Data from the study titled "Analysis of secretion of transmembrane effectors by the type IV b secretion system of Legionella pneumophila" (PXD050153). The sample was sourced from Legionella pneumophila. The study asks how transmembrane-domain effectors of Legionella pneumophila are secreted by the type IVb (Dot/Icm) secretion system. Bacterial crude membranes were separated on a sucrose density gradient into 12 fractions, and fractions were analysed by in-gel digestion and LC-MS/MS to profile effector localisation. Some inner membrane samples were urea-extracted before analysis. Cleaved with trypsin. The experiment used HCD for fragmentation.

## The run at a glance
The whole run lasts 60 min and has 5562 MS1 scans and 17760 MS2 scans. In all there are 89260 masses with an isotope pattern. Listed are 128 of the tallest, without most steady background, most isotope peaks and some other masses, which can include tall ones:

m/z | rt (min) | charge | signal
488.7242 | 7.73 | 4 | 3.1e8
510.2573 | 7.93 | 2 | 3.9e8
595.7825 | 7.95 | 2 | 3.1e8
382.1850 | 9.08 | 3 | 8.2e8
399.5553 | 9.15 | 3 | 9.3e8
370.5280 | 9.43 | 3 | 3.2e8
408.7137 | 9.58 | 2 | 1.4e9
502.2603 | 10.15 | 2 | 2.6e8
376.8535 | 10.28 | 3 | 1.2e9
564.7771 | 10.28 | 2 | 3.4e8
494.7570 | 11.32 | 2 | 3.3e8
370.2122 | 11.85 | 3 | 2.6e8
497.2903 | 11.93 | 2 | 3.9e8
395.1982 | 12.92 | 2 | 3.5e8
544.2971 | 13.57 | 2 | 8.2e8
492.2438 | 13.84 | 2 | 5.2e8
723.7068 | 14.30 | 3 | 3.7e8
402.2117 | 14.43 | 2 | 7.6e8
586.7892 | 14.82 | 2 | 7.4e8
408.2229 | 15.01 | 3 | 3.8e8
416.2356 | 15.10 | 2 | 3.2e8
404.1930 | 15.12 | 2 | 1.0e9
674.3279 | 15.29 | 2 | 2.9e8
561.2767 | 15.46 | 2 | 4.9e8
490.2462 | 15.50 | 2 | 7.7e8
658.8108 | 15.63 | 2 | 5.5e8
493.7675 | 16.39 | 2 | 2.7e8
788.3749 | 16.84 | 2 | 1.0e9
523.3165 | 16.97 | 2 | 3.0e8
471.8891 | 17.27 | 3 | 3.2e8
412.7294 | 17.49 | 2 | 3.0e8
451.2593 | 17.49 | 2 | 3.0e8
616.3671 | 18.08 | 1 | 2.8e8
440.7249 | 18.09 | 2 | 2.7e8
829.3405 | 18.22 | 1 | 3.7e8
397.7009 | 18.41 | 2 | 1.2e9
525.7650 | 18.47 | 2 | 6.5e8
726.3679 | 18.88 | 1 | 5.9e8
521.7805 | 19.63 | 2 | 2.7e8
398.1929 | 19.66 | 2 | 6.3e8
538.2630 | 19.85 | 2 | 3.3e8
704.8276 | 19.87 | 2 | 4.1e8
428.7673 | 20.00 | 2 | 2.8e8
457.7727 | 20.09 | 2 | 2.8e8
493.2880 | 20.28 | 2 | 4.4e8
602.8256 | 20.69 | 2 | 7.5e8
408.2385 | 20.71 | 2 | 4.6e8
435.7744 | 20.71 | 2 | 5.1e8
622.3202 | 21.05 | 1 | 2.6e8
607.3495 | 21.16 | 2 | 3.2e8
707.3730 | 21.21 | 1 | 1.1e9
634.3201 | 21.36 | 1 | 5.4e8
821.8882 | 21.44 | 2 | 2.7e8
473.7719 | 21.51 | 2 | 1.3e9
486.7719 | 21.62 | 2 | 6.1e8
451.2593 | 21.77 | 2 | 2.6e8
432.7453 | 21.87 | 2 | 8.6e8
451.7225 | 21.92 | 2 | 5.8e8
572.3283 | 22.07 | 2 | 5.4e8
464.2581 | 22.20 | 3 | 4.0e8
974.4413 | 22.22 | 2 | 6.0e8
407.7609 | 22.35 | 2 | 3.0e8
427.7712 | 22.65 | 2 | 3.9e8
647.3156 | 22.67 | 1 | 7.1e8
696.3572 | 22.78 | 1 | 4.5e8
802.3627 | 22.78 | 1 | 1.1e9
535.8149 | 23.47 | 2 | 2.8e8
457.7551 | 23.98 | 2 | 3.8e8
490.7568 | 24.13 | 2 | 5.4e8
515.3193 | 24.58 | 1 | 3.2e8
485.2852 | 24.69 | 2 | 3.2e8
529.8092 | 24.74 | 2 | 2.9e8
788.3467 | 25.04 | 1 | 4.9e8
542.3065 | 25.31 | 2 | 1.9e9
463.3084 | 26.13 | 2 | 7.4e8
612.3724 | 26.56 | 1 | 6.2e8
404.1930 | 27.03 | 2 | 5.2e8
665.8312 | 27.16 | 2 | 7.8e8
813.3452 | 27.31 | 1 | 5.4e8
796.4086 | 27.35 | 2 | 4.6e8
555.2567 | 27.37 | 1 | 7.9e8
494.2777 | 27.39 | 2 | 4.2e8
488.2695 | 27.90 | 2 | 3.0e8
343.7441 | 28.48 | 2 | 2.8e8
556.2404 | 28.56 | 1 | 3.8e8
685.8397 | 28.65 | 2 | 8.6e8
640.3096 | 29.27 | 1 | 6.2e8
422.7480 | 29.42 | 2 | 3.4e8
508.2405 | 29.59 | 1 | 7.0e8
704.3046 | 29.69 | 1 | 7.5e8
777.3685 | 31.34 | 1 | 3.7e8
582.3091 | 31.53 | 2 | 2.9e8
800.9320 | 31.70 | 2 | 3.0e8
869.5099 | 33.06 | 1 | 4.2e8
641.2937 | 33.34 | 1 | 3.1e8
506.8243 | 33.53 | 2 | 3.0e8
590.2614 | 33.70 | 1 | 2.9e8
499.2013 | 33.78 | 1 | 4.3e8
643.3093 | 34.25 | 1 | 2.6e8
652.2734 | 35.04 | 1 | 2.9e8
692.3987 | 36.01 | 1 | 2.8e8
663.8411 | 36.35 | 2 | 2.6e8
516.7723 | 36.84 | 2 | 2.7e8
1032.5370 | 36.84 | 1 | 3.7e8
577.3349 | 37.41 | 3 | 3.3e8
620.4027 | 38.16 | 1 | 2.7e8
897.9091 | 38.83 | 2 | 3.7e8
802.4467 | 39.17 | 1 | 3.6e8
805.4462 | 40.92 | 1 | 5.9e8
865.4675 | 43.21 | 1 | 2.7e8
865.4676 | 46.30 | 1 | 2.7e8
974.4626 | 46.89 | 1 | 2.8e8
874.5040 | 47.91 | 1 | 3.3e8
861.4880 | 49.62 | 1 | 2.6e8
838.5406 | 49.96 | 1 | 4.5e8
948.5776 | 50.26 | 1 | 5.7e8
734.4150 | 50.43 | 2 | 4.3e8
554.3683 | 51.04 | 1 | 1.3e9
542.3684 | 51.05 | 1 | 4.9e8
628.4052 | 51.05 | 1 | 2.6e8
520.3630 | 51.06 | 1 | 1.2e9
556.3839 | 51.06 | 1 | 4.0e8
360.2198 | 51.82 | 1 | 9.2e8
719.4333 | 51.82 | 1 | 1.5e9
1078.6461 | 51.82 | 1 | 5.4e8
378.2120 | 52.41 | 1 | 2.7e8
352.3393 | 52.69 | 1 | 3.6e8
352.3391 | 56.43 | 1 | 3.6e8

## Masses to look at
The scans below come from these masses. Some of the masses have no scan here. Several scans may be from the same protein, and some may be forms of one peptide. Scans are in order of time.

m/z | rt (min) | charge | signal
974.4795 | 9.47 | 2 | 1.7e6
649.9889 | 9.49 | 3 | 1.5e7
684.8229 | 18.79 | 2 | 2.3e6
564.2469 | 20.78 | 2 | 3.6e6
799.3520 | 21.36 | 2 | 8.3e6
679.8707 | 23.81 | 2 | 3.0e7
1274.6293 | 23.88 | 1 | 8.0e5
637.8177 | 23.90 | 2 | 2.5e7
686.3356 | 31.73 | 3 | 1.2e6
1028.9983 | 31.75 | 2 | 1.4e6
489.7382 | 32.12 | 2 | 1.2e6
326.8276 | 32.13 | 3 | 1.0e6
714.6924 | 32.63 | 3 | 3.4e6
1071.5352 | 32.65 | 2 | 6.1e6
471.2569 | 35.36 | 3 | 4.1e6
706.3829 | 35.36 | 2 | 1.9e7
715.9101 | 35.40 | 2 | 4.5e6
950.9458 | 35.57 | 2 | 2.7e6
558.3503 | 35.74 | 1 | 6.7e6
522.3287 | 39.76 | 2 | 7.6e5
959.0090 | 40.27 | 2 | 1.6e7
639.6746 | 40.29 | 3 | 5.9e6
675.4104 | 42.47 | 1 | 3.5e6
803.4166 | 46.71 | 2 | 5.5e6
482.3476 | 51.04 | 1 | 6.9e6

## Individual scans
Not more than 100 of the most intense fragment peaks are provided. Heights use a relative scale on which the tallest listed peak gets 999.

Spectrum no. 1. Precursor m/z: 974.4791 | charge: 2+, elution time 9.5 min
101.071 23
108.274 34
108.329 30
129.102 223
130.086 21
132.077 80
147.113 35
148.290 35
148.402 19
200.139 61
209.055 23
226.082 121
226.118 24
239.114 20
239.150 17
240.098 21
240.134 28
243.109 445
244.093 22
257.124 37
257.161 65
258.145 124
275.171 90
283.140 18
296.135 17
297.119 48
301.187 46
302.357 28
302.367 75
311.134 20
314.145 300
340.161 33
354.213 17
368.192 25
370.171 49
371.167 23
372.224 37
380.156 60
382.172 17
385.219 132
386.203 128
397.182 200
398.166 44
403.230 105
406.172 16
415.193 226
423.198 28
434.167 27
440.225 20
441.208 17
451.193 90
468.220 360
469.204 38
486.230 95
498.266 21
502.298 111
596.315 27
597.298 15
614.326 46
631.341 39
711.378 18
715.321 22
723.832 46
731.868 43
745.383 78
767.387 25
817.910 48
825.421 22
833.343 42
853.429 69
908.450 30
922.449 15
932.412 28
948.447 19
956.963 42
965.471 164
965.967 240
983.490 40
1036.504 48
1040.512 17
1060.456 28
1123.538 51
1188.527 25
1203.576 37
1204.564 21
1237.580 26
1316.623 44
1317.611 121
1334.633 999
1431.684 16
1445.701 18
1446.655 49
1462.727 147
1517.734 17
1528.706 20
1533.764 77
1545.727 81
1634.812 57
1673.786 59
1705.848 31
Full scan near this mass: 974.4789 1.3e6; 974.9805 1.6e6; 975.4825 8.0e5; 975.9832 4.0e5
Peak assignments:
  1334.633 y12+
  243.109 b2+
  468.220 b5-H2O+
  314.145 b3+
  965.967 precursor-NH3++
  415.193 b4+
  129.102 y1-H2O+
  397.182 b4-H2O+
  965.471 y8+
  1462.727 y13+
  385.219 y3-H2O+
  386.203 y3-NH3+
  258.145 y2-NH3+
  226.082 b2-NH3+
  1317.611 b13+
  502.298 y4+
  403.230 y3+
  486.230 b5+
  275.171 y2+
  1545.727 b15+
  745.383 y6+
  1533.764 y14+
  853.429 y16++
  257.161 y2-H2O+
  200.139 int AK
  1673.786 b16+
  1634.812 y15+
  1123.538 y10+
  370.171 int PNSA
  1446.655 b14+
  297.119 b3-NH3+
  1036.504 y9+
  817.910 y15++
  723.832 b14++
  614.326 b6+
  301.187 int TAK
  1316.623 y12-H2O+
  398.166 b4-NH3+
  731.868 y13++
  983.490 b10+
  631.341 y5+
  469.204 b5-NH3+
  257.124 int QQ
  372.224 int ATAK
  1203.576 b12+
  147.113 y1+
  1705.848 y16+
  908.450 y7+
  596.315 b6-H2O+
  1237.580 y11+
  767.387 y14++
  101.071 immonium Q
  715.321 b14-NH3++
  825.421 b8+
  244.093 int NE
  130.086 y1-NH3+
  1528.706 b15-NH3+
  948.447 y8-NH3+
  711.378 b7+
  1445.701 y13-NH3+
  296.135 b3-H2O+
  1517.734 a15+
  1040.512 b11+
  406.172 int AGYN
  597.298 b6-NH3+
First choice: NQATAKPNSAGYNEVQQK (99%)

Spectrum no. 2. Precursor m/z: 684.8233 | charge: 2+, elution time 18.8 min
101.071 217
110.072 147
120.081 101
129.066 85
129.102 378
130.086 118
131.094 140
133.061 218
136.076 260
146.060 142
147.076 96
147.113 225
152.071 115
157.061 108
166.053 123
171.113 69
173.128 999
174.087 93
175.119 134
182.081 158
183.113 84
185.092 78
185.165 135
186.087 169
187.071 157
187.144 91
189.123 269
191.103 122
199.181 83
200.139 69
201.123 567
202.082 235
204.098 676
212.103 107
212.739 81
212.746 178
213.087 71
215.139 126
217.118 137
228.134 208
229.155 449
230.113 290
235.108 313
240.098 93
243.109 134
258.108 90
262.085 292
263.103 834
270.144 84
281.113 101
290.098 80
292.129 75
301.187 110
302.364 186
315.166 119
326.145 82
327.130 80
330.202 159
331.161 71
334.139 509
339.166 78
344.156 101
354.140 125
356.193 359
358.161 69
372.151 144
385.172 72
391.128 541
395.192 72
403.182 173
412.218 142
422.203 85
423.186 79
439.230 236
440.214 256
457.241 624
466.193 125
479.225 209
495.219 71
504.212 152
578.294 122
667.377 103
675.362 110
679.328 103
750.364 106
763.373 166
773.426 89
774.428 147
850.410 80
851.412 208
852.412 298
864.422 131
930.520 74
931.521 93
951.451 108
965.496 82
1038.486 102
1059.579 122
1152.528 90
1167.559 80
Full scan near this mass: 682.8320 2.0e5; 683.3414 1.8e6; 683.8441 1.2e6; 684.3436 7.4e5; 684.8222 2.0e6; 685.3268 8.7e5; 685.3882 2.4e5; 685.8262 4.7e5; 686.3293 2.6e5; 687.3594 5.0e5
Peak assignments: no ion series assigned
First choice: no peptide assigned

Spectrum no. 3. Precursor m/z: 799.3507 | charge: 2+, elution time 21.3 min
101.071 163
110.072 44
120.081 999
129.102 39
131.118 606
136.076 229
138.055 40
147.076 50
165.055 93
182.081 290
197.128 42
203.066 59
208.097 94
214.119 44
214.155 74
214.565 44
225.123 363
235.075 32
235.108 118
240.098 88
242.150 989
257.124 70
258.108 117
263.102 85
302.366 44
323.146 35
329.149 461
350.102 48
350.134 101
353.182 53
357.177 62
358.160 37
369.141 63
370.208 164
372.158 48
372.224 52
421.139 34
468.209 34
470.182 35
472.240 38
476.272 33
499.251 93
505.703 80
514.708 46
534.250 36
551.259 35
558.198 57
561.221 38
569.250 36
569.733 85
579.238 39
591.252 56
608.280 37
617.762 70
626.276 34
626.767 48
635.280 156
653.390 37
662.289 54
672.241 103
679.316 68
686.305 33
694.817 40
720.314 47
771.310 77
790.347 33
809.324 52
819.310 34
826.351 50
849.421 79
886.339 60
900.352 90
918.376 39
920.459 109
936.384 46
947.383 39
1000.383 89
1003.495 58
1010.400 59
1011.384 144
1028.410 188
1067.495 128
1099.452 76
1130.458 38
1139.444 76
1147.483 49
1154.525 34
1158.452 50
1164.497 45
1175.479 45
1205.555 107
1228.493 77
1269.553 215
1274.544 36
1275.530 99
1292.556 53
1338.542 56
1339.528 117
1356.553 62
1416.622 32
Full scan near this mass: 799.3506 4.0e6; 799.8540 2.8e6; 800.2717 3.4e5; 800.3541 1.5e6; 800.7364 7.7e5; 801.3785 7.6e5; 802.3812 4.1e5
Peak assignments: no ion series assigned
First choice: no peptide assigned

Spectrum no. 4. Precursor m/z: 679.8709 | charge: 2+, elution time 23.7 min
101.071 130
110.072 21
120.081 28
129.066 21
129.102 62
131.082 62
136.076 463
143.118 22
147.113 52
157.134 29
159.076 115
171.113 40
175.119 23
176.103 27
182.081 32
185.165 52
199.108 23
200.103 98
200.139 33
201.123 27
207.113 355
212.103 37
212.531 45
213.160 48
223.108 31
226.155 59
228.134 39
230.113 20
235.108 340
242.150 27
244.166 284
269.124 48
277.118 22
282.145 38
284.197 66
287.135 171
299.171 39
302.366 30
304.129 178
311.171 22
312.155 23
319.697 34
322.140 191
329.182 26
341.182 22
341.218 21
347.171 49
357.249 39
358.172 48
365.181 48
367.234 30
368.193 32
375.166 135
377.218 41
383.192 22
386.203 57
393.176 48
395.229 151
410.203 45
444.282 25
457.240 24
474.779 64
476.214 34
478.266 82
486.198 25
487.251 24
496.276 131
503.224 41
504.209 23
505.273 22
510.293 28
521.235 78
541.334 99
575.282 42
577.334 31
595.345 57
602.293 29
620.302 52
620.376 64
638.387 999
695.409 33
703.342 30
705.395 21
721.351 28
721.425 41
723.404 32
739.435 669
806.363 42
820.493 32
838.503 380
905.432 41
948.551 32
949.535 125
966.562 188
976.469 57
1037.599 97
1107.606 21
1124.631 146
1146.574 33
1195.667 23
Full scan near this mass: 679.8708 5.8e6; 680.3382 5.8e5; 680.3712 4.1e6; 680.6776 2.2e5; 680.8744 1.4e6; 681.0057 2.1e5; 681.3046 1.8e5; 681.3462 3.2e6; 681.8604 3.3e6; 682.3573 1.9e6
Peak assignments:
  638.387 y6+
  739.435 y7+
  136.076 immonium Y
  838.503 y8+
  207.113 a2+
  235.108 b2+
  244.166 y2+
  322.140 b3+
  966.562 y9+
  304.129 b3-H2O+
  287.135 int SAQ
  395.229 int VTPP
  1124.631 y11+
  375.166 b4-H2O+
  101.071 immonium Q
  949.535 y9-NH3+
  159.076 int AS
  541.334 y5+
  200.103 int AQ
  1037.599 y10+
  521.235 b5+
  474.779 y9-H2O++
  620.376 y6-H2O+
  131.082 int AS-CO
  129.102 y1-H2O+
  226.155 y2-H2O+
  386.203 int SAQV
  620.302 b6+
  147.113 y1+
  393.176 b4+
  365.181 a4+
  358.172 int ASAQ
  269.124 int SAQ-H2O
  503.224 b5-H2O+
  721.425 y7-H2O+
  171.113 int TP-CO
  357.249 y3+
  228.134 int QV
  299.171 int AQV
  282.145 int PPS
  212.103 int ASA-H2O
  319.697 y6++
  200.139 int QV-CO
  820.493 y8-H2O+
  948.551 y9-H2O+
  703.342 b7-H2O+
  602.293 b6-H2O+
  510.293 y10-H2O++
  721.351 b7+
  201.123 int VT
  329.182 int QVT
  444.282 y4+
  199.108 int TP
  504.209 b5-NH3+
  1195.667 y12+
  383.192 int TPPS
  311.171 int QVT-H2O
  1107.606 y11-NH3+
  230.113 int ASA
First choice: YASAQVTPPSLPK (99%)

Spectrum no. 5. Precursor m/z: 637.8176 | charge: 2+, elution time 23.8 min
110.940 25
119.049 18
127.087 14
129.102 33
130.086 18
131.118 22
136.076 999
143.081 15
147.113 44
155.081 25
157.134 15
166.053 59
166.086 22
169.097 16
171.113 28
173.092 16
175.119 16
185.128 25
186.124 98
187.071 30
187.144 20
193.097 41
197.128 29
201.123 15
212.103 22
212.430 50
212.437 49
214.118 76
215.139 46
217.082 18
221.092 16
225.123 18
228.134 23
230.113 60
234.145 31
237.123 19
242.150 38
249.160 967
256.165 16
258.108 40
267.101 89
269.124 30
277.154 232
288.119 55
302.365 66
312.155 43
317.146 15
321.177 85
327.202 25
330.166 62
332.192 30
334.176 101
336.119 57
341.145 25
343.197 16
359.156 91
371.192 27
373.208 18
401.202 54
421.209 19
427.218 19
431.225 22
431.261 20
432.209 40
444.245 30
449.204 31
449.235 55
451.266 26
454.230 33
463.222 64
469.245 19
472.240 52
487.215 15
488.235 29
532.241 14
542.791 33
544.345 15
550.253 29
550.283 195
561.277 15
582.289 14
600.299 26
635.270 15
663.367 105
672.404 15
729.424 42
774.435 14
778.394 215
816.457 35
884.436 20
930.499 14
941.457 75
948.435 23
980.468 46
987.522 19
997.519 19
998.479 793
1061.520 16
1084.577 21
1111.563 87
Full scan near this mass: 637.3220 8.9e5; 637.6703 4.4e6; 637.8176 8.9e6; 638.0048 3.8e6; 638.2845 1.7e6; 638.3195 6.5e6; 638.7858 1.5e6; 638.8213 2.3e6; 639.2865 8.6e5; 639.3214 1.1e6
Peak assignments:
  136.076 immonium Y
  249.160 a2+
  998.479 y9+
  277.154 b2+
  778.394 y7+
  550.283 y5+
  663.367 y6+
  334.176 b3+
  1111.563 y10+
  321.177 y3+
  941.457 y8+
  330.166 int DIT
  230.113 int TQ
  336.119 int GYD
  449.235 y4+
  980.468 y9-H2O+
  215.139 int IT
  147.113 y1+
  312.155 int DIT-H2O
  193.097 int GY-CO
  432.209 y4-NH3+
  129.102 y1-H2O+
  449.204 int LGYD
  234.145 y2+
  197.128 int IT-H2O
  171.113 int LG
  431.225 y4-H2O+
  212.103 int TQ-H2O
  187.144 int IT-CO
  130.086 y1-NH3+
  343.197 int ITQ
  221.092 int GY
  317.146 int TQS
First choice: YLGYDITQSSK (99%)

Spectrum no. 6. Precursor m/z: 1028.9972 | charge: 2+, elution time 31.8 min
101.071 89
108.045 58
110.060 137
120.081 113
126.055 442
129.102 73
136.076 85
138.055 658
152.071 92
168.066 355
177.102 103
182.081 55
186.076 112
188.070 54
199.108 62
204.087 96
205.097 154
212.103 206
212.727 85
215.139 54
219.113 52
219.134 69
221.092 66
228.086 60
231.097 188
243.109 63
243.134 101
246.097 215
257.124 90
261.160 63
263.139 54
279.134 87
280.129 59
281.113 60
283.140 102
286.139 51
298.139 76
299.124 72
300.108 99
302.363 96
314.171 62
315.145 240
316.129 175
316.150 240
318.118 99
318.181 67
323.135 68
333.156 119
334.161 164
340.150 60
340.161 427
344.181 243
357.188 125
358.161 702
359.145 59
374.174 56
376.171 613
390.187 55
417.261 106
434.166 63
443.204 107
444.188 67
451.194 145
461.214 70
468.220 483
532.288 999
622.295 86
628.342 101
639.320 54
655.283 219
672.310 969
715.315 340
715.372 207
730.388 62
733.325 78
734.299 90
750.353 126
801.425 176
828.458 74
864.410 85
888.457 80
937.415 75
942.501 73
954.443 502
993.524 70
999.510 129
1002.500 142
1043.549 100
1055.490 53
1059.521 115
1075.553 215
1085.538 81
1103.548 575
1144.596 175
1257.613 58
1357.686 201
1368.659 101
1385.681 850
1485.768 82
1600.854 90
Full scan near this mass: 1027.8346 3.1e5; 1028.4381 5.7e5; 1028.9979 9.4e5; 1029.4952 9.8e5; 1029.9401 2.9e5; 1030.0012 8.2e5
Peak assignments:
  532.288 b4+
  672.310 y5+
  1385.681 b13+
  1103.548 b10+
  954.443 y8+
  468.220 int QPNQ
  340.161 int QPN
  315.145 y2-H2O+
  655.283 y5-NH3+
  1075.553 a10+
  1357.686 a13+
  801.425 b7+
  316.129 y2-NH3+
  205.097 y1+
  1002.500 b9+
  333.156 y2+
  120.081 immonium F
  443.204 y3-H2O+
  417.261 b3+
  283.140 int PGQ
  1368.659 b13-NH3+
  101.071 immonium Q
  622.295 int PGQPNQ
  1085.538 b10-H2O+
  888.457 b8+
  937.415 y8-NH3+
  461.214 y3+
  444.188 y3-NH3+
  730.388 b6+
  1257.613 b12+
  1055.490 y9+
First choice: RLFDPTASNTPGQPNQQW (99%)

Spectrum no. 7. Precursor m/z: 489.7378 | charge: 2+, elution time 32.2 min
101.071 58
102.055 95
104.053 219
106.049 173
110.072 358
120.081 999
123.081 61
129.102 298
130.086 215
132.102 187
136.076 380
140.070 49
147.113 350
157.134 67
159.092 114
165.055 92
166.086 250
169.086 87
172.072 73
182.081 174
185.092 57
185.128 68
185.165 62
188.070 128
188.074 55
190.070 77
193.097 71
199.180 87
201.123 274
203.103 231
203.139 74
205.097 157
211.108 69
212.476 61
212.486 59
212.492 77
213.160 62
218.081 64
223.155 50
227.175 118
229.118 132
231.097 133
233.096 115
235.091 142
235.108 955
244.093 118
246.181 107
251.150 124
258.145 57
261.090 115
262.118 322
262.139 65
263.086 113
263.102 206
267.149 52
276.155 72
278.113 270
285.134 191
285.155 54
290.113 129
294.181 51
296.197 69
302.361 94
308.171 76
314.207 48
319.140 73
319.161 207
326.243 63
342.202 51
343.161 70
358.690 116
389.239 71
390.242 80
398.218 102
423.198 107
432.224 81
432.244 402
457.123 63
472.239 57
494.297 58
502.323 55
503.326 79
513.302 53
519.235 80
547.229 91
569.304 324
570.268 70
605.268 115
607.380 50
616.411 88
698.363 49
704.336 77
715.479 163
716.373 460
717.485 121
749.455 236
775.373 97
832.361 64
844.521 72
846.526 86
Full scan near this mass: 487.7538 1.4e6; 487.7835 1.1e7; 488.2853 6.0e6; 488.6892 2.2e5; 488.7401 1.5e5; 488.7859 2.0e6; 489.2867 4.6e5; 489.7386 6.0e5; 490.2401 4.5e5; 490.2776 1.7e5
Peak assignments:
  120.081 immonium F
  235.108 a2+
  716.373 y6+
  432.244 y4+
  110.072 immonium H
  147.113 y1+
  569.304 y5+
  129.102 y1-H2O+
  130.086 y1-NH3+
  319.161 y3+
  263.102 b2+
  358.690 y6++
  423.198 int HLGD
  398.218 int FHL
  547.229 b4+
  432.224 y7++
  519.235 a4+
  308.171 int HLG
  262.139 y2+
  832.361 b7+
  285.155 y5++
  698.363 y6-H2O+
First choice: DFFHLGDK (99%)

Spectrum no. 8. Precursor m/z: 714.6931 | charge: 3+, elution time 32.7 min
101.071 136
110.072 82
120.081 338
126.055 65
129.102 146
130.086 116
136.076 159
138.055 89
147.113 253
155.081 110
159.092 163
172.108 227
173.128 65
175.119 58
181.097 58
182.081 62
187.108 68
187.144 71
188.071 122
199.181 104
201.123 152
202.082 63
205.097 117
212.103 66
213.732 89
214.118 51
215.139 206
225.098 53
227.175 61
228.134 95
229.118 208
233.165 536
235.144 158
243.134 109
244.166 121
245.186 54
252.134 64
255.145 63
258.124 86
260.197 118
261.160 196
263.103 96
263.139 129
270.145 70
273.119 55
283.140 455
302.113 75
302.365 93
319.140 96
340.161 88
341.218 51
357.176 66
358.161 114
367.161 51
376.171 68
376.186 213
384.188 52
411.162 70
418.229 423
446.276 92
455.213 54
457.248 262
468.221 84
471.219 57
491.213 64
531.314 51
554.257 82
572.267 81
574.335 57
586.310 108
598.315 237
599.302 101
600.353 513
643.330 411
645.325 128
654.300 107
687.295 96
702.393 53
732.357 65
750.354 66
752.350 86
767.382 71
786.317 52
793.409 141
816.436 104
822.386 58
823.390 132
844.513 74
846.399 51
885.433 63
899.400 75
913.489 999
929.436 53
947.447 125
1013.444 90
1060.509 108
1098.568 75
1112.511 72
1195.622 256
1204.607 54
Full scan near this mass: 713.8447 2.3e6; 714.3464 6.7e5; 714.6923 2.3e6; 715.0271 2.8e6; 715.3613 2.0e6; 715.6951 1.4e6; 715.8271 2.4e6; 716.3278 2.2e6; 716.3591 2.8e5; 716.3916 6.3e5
Peak assignments:
  913.489 y7+
  233.165 a2+
  283.140 int PGQ
  120.081 immonium F
  457.248 y7++
  1195.622 y10+
  147.113 y1+
  598.315 y10++
  376.186 b3+
  261.160 b2+
  159.092 immonium W
  129.102 y1-H2O+
  101.071 immonium Q
  645.325 b6+
  947.447 b9+
  260.197 y2+
  130.086 y1-NH3+
  654.300 int PNQQW
  816.436 y6+
  446.276 y3+
  340.161 int QPN
  468.221 int QPNQ
  572.267 int PTASNT
  1098.568 y9+
  767.382 int PNQQWI
  270.145 int PTA
  357.176 int PTAS
  732.357 b7+
  252.134 int PTA-H2O
  574.335 y4+
  471.219 int PTASN
  273.119 int ASN
  929.436 b9-H2O+
  702.393 y5+
  384.188 int TPGQ
  846.399 b8+
First choice: LFDPTASNTPGQPNQQWIK (99%)

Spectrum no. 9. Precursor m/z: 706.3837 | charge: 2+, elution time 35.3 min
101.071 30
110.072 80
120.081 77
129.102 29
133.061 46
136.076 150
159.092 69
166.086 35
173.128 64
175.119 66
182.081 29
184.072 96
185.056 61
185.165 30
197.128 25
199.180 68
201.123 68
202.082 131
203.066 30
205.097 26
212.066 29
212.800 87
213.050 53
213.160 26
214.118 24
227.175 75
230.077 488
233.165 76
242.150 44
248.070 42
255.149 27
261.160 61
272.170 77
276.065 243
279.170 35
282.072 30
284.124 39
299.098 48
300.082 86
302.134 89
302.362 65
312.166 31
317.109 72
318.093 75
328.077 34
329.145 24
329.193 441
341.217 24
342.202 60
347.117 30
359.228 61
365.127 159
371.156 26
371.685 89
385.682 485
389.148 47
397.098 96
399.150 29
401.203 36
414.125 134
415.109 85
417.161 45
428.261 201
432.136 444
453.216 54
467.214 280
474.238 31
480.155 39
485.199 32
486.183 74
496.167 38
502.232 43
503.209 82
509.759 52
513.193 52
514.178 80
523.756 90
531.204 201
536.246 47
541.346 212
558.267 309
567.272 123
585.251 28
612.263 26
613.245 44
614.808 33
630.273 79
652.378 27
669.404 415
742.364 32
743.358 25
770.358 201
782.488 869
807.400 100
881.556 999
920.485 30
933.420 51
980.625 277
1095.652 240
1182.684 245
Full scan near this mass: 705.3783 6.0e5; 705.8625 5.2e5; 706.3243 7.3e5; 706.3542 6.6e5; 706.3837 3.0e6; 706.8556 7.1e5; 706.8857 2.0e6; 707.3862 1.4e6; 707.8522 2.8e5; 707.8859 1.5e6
Peak assignments:
  881.556 y8+
  782.488 y7+
  230.077 b2+
  432.136 b4+
  329.193 y3+
  669.404 y6+
  980.625 y9+
  1182.684 y11+
  1095.652 y10+
  541.346 y5+
  531.204 b5+
  428.261 y4+
  414.125 b4-H2O+
  202.082 a2+
  302.134 int SDV
  300.082 b3-NH3+
  415.109 b4-NH3+
  503.209 a5+
  514.178 b5-NH3+
  630.273 b6+
  272.170 y2+
  318.093 int DSD
  317.109 b3+
  175.119 y1+
  185.056 int DS-H2O
  213.050 b2-NH3+
  513.193 b5-H2O+
  299.098 b3-H2O+
  417.161 int DSDV
  613.245 b6-NH3+
  242.150 int LQ
  284.124 int SDV-H2O
  401.203 int SDVV
  312.166 y3-NH3+
  101.071 immonium Q
  203.066 int DS
  185.165 int VL-CO
  212.066 b2-H2O+
  255.149 y2-NH3+
  652.378 y6-NH3+
  213.160 int VL
  612.263 b6-H2O+
  743.358 b7+
  341.217 int VLQ
First choice: NDSDVVLQIVGPR (99%)

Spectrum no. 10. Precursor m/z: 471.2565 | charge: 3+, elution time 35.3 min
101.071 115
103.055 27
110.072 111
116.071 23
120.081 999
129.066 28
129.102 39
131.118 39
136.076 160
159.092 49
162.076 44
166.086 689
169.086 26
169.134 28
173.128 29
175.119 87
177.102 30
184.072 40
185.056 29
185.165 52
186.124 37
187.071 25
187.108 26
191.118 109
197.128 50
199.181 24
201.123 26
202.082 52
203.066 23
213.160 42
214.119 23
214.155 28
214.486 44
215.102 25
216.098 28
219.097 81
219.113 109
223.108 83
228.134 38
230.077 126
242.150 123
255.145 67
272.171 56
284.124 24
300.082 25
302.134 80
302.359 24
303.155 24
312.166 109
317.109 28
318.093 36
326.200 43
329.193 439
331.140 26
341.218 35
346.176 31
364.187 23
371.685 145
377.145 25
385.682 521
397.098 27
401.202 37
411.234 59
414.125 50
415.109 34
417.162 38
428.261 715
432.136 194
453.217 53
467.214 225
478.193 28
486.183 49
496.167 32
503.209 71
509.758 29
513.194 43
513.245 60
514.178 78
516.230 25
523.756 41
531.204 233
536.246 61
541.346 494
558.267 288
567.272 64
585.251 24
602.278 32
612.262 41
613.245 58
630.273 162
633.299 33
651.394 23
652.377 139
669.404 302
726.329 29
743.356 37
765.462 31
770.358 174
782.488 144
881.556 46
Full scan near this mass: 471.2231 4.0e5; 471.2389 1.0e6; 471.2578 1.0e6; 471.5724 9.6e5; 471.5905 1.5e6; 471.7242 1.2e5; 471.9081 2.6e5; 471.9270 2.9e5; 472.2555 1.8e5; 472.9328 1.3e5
The same neutral mass as scan 9, in a different charge state and at about the same time. Shared peaks include scan 9's y1+, y2+, y3+, y4+, y5+, y6+, y7+ and y8+.
Peak assignments:
  428.261 y4+
  541.346 y5+
  329.193 y3+
  669.404 y6+
  531.204 b5+
  432.136 b4+
  630.273 b6+
  782.488 y7+
  652.377 y6-NH3+
  230.077 b2+
  101.071 immonium Q
  312.166 y3-NH3+
  175.119 y1+
  302.134 int SDV
  514.178 b5-NH3+
  503.209 a5+
  255.145 y2-NH3+
  411.234 y4-NH3+
  613.245 b6-NH3+
  272.171 y2+
  202.082 a2+
  414.125 b4-H2O+
  881.556 y8+
  513.194 b5-H2O+
  612.262 b6-H2O+
  417.162 int DSDV
  743.356 b7+
  401.202 int SDVV
  318.093 int DSD
  341.218 int VLQ
  415.109 b4-NH3+
  602.278 a6+
  765.462 y7-NH3+
  726.329 b7-NH3+
  317.109 b3+
  300.082 b3-NH3+
  284.124 int SDV-H2O
First choice: NDSDVVLQIVGPR (99%)

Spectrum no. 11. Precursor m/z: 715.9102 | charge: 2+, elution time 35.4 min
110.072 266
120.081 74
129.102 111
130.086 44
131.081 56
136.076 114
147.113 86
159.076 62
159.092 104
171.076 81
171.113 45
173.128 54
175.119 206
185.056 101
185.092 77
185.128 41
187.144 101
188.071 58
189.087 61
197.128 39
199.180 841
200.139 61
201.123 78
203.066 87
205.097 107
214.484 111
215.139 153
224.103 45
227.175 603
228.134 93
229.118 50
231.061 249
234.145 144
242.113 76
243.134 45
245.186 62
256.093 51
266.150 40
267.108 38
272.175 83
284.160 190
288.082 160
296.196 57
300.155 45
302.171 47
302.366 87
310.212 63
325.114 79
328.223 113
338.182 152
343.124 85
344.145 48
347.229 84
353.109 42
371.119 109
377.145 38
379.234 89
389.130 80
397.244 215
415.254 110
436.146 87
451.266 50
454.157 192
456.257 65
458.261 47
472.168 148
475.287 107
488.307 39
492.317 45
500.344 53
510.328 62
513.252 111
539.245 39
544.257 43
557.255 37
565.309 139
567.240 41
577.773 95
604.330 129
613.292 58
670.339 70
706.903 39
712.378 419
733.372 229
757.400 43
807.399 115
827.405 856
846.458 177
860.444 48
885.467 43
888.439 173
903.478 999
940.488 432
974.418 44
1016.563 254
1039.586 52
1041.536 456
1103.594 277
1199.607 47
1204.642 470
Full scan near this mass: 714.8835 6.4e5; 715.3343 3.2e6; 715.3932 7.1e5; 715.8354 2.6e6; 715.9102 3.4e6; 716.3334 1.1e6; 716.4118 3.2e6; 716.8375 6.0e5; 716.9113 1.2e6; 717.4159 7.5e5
Peak assignments:
  903.478 y8+
  199.180 a2+
  227.175 b2+
  1204.642 y11+
  1103.594 y10+
  1016.563 y9+
  733.372 y6+
  397.244 b4-H2O+
  284.160 int LTS-H2O
  846.458 y7+
  234.145 y2+
  604.330 y5+
  328.223 b3+
  129.102 y1-H2O+
  415.254 b4+
  475.287 y4+
  147.113 y1+
  347.229 y3+
  310.212 b3-H2O+
  510.328 b5-H2O+
  302.171 int LTS
  458.261 y4-NH3+
  300.155 int GLE
  130.086 y1-NH3+
  885.467 y8-H2O+
  706.903 precursor-H2O++
First choice: LLTSLGLEEQLSK (99%)

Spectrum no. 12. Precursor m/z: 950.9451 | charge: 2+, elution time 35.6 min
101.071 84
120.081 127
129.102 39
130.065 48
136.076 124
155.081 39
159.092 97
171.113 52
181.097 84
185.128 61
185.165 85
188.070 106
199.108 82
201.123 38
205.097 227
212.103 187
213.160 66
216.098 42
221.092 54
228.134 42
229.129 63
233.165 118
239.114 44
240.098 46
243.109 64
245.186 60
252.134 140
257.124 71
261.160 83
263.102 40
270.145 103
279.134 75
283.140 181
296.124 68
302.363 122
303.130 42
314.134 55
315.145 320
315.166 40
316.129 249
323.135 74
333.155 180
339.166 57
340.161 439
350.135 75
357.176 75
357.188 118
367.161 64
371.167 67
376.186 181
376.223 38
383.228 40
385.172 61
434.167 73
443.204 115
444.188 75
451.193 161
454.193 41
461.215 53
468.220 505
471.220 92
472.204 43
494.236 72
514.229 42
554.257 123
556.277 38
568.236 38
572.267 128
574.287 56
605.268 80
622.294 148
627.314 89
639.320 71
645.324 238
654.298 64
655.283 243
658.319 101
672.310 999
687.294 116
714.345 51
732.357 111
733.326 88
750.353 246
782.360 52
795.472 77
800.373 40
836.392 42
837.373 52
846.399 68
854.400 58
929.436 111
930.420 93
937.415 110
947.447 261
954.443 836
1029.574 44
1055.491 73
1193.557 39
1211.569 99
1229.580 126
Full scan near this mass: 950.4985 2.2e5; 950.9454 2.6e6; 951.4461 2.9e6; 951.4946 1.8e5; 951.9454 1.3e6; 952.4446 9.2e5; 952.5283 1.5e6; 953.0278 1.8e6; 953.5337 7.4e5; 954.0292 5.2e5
Compared with scan 6, this peptide measures about 156.10 Da lighter. Shared peaks include that scan's y1+, y2+, y3+, y5+, y8+ and y9+. Moved by the same mass: that scan's b3+ to 261.160 (b2+ here), b4+ to 376.186 (b3+ here), b6+ to 574.287 (b5+ here), b7+ to 645.324 (b6+ here), b8+ to 732.357 (b7+ here).
Peak assignments:
  672.310 y5+
  954.443 y8+
  468.220 int QPNQ
  340.161 int QPN
  315.145 y2-H2O+
  947.447 b9+
  316.129 y2-NH3+
  655.283 y5-NH3+
  645.324 b6+
  205.097 y1+
  212.103 int PN
  376.186 b3+
  283.140 int PGQ
  333.155 y2+
  622.294 int PGQPNQ
  252.134 int PTA-H2O
  572.267 int PTASNT
  120.081 immonium F
  1229.580 b12+
  233.165 a2+
  443.204 y3-H2O+
  929.436 b9-H2O+
  732.357 b7+
  937.415 y8-NH3+
  270.145 int PTA
  1211.569 b12-H2O+
  159.092 immonium W
  930.420 b9-NH3+
  471.220 int PTASN
  627.314 b6-H2O+
  101.071 immonium Q
  181.097 int PT-H2O
  261.160 b2+
  199.108 int PT
  444.188 y3-NH3+
  357.176 int PTAS
  1055.491 y9+
  494.236 int PGQPN
  257.124 int QQ
  846.399 b8+
  296.124 int DPT-H2O
  371.167 int NQQ
  243.109 int NQ
  229.129 int QQ-CO
  385.172 int DPTA
  574.287 b5+
  314.134 int DPT
  461.215 y3+
  171.113 int PT-CO
  714.345 b7-H2O+
  216.098 int NT
  303.130 int SNT
  800.373 y6+
  263.102 int FD
  155.081 int PG
  556.277 b5-H2O+
First choice: LFDPTASNTPGQPNQQW (99%)

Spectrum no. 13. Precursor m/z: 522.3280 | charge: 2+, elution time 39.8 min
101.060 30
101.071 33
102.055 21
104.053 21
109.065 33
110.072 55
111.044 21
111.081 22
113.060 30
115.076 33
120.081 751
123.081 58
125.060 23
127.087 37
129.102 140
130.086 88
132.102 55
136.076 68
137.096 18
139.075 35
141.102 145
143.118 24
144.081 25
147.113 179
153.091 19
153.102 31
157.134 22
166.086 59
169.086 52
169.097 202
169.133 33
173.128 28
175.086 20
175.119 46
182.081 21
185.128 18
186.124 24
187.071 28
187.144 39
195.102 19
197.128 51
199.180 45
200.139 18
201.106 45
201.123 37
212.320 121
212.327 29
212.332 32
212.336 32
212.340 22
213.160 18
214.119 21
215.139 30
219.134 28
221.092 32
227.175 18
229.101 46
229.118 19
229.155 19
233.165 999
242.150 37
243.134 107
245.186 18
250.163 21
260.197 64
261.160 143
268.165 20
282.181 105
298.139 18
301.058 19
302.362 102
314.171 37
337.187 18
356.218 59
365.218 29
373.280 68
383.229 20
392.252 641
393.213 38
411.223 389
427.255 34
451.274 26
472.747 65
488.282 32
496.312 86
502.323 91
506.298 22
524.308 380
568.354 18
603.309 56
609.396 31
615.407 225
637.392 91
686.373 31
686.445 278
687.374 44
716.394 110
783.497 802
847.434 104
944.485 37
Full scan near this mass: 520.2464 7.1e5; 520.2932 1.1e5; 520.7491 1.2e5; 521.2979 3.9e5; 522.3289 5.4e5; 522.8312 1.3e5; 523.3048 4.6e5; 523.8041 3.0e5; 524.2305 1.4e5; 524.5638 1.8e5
Peak assignments:
  233.165 a2+
  783.497 y7+
  120.081 immonium F
  392.252 y7++
  411.223 int PAIE
  524.308 int PAIEI
  686.445 y6+
  615.407 y5+
  169.097 int PA
  147.113 y1+
  141.102 int PA-CO
  261.160 b2+
  129.102 y1-H2O+
  243.134 int IE
  282.181 int IPA
  637.392 int PAIEII
  502.323 y4+
  130.086 y1-NH3+
  373.280 y3+
  260.197 y2+
  356.218 int IEI
  199.180 int II-CO
  314.171 int AIE
  427.255 int AIEI
  215.139 int IE-CO
  157.134 int AI-CO
  102.055 immonium E
  227.175 int II
  185.128 int AI
First choice: FIPAIEIIK (98%)

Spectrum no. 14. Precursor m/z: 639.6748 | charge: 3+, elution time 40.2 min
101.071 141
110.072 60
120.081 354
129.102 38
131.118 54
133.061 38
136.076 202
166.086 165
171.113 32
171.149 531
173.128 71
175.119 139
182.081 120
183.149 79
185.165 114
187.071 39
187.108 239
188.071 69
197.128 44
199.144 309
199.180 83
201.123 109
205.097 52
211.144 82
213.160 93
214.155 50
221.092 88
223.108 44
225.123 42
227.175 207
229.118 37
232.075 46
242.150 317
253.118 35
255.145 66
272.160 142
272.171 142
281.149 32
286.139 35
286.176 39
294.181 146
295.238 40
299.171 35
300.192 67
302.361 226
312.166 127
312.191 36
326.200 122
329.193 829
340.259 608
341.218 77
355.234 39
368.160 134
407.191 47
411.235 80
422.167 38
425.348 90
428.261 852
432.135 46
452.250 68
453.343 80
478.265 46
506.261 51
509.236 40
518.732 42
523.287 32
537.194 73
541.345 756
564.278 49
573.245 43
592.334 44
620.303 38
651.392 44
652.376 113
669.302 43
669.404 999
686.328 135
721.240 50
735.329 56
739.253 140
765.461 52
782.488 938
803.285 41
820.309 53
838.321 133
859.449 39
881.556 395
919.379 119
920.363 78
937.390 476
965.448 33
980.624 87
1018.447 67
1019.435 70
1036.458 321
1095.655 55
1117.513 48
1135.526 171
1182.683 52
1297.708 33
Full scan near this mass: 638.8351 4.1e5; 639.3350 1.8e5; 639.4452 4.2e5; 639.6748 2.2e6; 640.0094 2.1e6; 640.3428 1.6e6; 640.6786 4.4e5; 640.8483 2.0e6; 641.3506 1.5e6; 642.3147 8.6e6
Relative to scan 9, this peptide measures about 505.25 Da heavier. Shared peaks include scan 9's y4+, y5+, y6+, y7+, y8+, y9+, y10+ and y11+. Shifted by that mass: scan 9's b2+ to 735.329 (b7+ here), b4+ to 937.390 (b9+ here), b5+ to 1036.458 (b10+ here), b6+ to 1135.526 (b11+ here).
Peak assignments:
  669.404 y6+
  782.488 y7+
  428.261 y4+
  329.193 y3+
  541.345 y5+
  171.149 a2+
  937.390 b9+
  881.556 y8+
  1036.458 b10+
  242.150 int LQ
  199.144 b2+
  187.108 int VS
  136.076 immonium Y
  1135.526 b11+
  272.171 y2+
  101.071 immonium Q
  175.119 y1+
  312.166 y3-NH3+
  919.379 b9-H2O+
  185.165 int VL-CO
  652.376 y6-NH3+
  213.160 int VL
  221.092 int GY
  980.624 y9+
  411.235 y4-NH3+
  920.363 b9-NH3+
  341.218 int VLQ
  1019.435 b10-NH3+
  1018.447 b10-H2O+
  255.145 y2-NH3+
  735.329 b7+
  1095.655 y10+
  765.461 y7-NH3+
  1182.683 y11+
  506.261 b5+
  214.155 int LQ-CO
  1117.513 b11-H2O+
  407.191 int VSGY
  478.265 a5+
  432.135 int NDSD
  286.176 b3+
  355.234 int LQI
  620.303 b6+
  422.167 int SGYN
  1297.708 y12+
First choice: VVSGYNDSDVVLQIVGPR (99%)

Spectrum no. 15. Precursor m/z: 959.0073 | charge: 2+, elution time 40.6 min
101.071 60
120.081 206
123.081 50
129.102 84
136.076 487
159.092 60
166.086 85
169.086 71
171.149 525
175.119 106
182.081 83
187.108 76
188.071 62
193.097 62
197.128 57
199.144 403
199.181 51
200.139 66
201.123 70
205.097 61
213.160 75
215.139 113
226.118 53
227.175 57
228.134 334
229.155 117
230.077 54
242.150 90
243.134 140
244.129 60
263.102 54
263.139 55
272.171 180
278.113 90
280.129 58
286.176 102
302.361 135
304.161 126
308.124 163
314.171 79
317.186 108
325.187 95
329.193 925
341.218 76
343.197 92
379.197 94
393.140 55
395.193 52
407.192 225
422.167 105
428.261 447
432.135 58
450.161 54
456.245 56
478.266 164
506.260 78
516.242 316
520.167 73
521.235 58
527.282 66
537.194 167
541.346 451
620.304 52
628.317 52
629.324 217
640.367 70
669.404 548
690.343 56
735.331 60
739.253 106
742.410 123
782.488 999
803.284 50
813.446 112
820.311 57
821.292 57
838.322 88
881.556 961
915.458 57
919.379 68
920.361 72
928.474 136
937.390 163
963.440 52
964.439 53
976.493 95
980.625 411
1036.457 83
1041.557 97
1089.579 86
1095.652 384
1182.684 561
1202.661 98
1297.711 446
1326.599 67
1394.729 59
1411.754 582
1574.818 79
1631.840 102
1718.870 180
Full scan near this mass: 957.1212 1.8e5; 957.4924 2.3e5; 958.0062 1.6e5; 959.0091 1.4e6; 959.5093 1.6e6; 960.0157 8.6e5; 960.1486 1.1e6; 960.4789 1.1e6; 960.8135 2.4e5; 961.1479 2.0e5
The same neutral mass as scan 14, in a different charge state and at about the same time. The peaks in common include that scan's y5+, y6+, y7+, y8+, y9+, y10+, y11+ and y12+.
Peak assignments:
  782.488 y7+
  881.556 y8+
  329.193 y3+
  1411.754 y13+
  1182.684 y11+
  669.404 y6+
  171.149 a2+
  136.076 immonium Y
  541.346 y5+
  428.261 y4+
  1297.711 y12+
  980.625 y9+
  199.144 b2+
  1095.652 y10+
  407.192 int VSGY
  272.171 y2+
  1718.870 y16+
  478.266 a5+
  937.390 b9+
  308.124 int SGY
  175.119 y1+
  422.167 int SGYN
  286.176 b3+
  1631.840 y15+
  325.187 b4-H2O+
  343.197 b4+
  242.150 int LQ
  278.113 int YN
  1036.457 b10+
  314.171 int DVV
  1574.818 y14+
  506.260 b5+
  341.218 int VLQ
  187.108 int VS
  213.160 int VL
  920.361 b9-NH3+
  919.379 b9-H2O+
  735.331 b7+
  244.129 int VSG
  101.071 immonium Q
  1394.729 y13-NH3+
  432.135 int NDSD
  393.140 int YND
  230.077 int ND
  450.161 int GYND
  226.118 int VSG-H2O
  620.304 b6+
First choice: VVSGYNDSDVVLQIVGPR (99%)

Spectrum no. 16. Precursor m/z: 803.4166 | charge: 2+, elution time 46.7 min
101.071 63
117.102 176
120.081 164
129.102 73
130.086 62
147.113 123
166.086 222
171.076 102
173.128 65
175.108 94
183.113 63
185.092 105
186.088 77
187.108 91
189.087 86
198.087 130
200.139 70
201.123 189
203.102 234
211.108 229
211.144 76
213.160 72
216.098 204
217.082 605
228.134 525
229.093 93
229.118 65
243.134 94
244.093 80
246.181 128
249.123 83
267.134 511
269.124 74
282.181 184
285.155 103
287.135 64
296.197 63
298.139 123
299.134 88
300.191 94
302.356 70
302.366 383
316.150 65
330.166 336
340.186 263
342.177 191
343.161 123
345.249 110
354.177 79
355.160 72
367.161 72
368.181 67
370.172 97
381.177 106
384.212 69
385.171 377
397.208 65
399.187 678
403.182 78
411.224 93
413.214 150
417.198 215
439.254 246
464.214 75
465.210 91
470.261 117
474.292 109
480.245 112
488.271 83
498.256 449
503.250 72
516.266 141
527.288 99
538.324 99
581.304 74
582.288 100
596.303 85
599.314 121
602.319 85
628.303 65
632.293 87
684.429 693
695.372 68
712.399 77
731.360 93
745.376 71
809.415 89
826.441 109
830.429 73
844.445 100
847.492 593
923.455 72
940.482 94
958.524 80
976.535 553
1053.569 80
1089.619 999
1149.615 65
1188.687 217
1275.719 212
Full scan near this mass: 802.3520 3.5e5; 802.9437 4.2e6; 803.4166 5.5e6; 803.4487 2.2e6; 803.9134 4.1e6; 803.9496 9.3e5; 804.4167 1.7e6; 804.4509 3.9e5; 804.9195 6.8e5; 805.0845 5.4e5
Peak assignments:
  228.134 b2+
  267.134 y2+
  211.108 b2-NH3+
  166.086 y1+
  120.081 immonium F
  599.314 b6+
  826.441 b8+
  285.155 b3+
  582.288 b6-NH3+
  940.482 b9+
  809.415 b8-NH3+
  249.123 y2-H2O+
  1053.569 b10+
  712.399 b7+
  464.214 y4-H2O+
  581.304 b6-H2O+
  923.455 b9-NH3+
  200.139 a2+
  695.372 b7-NH3+
  368.181 y3+
  101.071 immonium Q
First choice: VQGNSLINNLANTTF (98%)

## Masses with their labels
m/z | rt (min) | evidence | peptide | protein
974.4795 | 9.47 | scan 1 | NQATAKPNSAGYNEVQQK | icmX
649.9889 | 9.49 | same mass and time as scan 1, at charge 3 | NQATAKPNSAGYNEVQQK | icmX
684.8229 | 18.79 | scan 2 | unassigned | -
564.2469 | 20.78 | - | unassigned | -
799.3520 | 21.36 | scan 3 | unassigned | -
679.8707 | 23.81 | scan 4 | YASAQVTPPSLPK | icmX
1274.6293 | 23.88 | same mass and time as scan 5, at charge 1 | YLGYDITQSSK | icmX
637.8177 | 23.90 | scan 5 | YLGYDITQSSK | icmX
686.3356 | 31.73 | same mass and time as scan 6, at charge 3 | RLFDPTASNTPGQPNQQW | icmX
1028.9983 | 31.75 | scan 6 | RLFDPTASNTPGQPNQQW | icmX
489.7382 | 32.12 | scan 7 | DFFHLGDK | Uncharacterized protein (A0A128R001)
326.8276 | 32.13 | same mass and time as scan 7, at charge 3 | DFFHLGDK | Uncharacterized protein (A0A128R001)
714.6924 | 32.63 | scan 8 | LFDPTASNTPGQPNQQWIK | icmX
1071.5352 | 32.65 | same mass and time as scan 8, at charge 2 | LFDPTASNTPGQPNQQWIK | icmX
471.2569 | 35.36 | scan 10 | NDSDVVLQIVGPR | Uncharacterized protein (A0A128R001)
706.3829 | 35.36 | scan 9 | NDSDVVLQIVGPR | Uncharacterized protein (A0A128R001)
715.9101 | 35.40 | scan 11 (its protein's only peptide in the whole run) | LLTSLGLEEQLSK | ABC transporter ATP-binding protein (A0A2S8CD30) (rests on one peptide)
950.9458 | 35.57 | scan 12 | LFDPTASNTPGQPNQQW | icmX
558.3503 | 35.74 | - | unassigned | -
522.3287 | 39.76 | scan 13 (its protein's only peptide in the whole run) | FIPAIEIIK | Cell division protein ZapE (A0AAN5TA69) (rests on one peptide)
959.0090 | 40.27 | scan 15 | VVSGYNDSDVVLQIVGPR | Uncharacterized protein (A0A128R001)
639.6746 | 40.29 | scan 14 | VVSGYNDSDVVLQIVGPR | Uncharacterized protein (A0A128R001)
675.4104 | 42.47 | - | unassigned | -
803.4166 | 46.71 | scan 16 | VQGNSLINNLANTTF | icmX
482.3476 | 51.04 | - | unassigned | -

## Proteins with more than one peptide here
- Scans 1, 4, 5, 6, 8, 12 and 16: 7 peptides of IcmX (IcmY) (icmX, Q5ZS30). These scans cover residues 49-59, 106-120, 282-294, 303-320 and 382-401 of its 466 residues.
- Scans 7, 9, 10, 14 and 15: 3 peptides of Uncharacterized protein (JBJ86_13965, A0A128R001). These scans cover residues 28-35 and 42-59 of its 128 residues.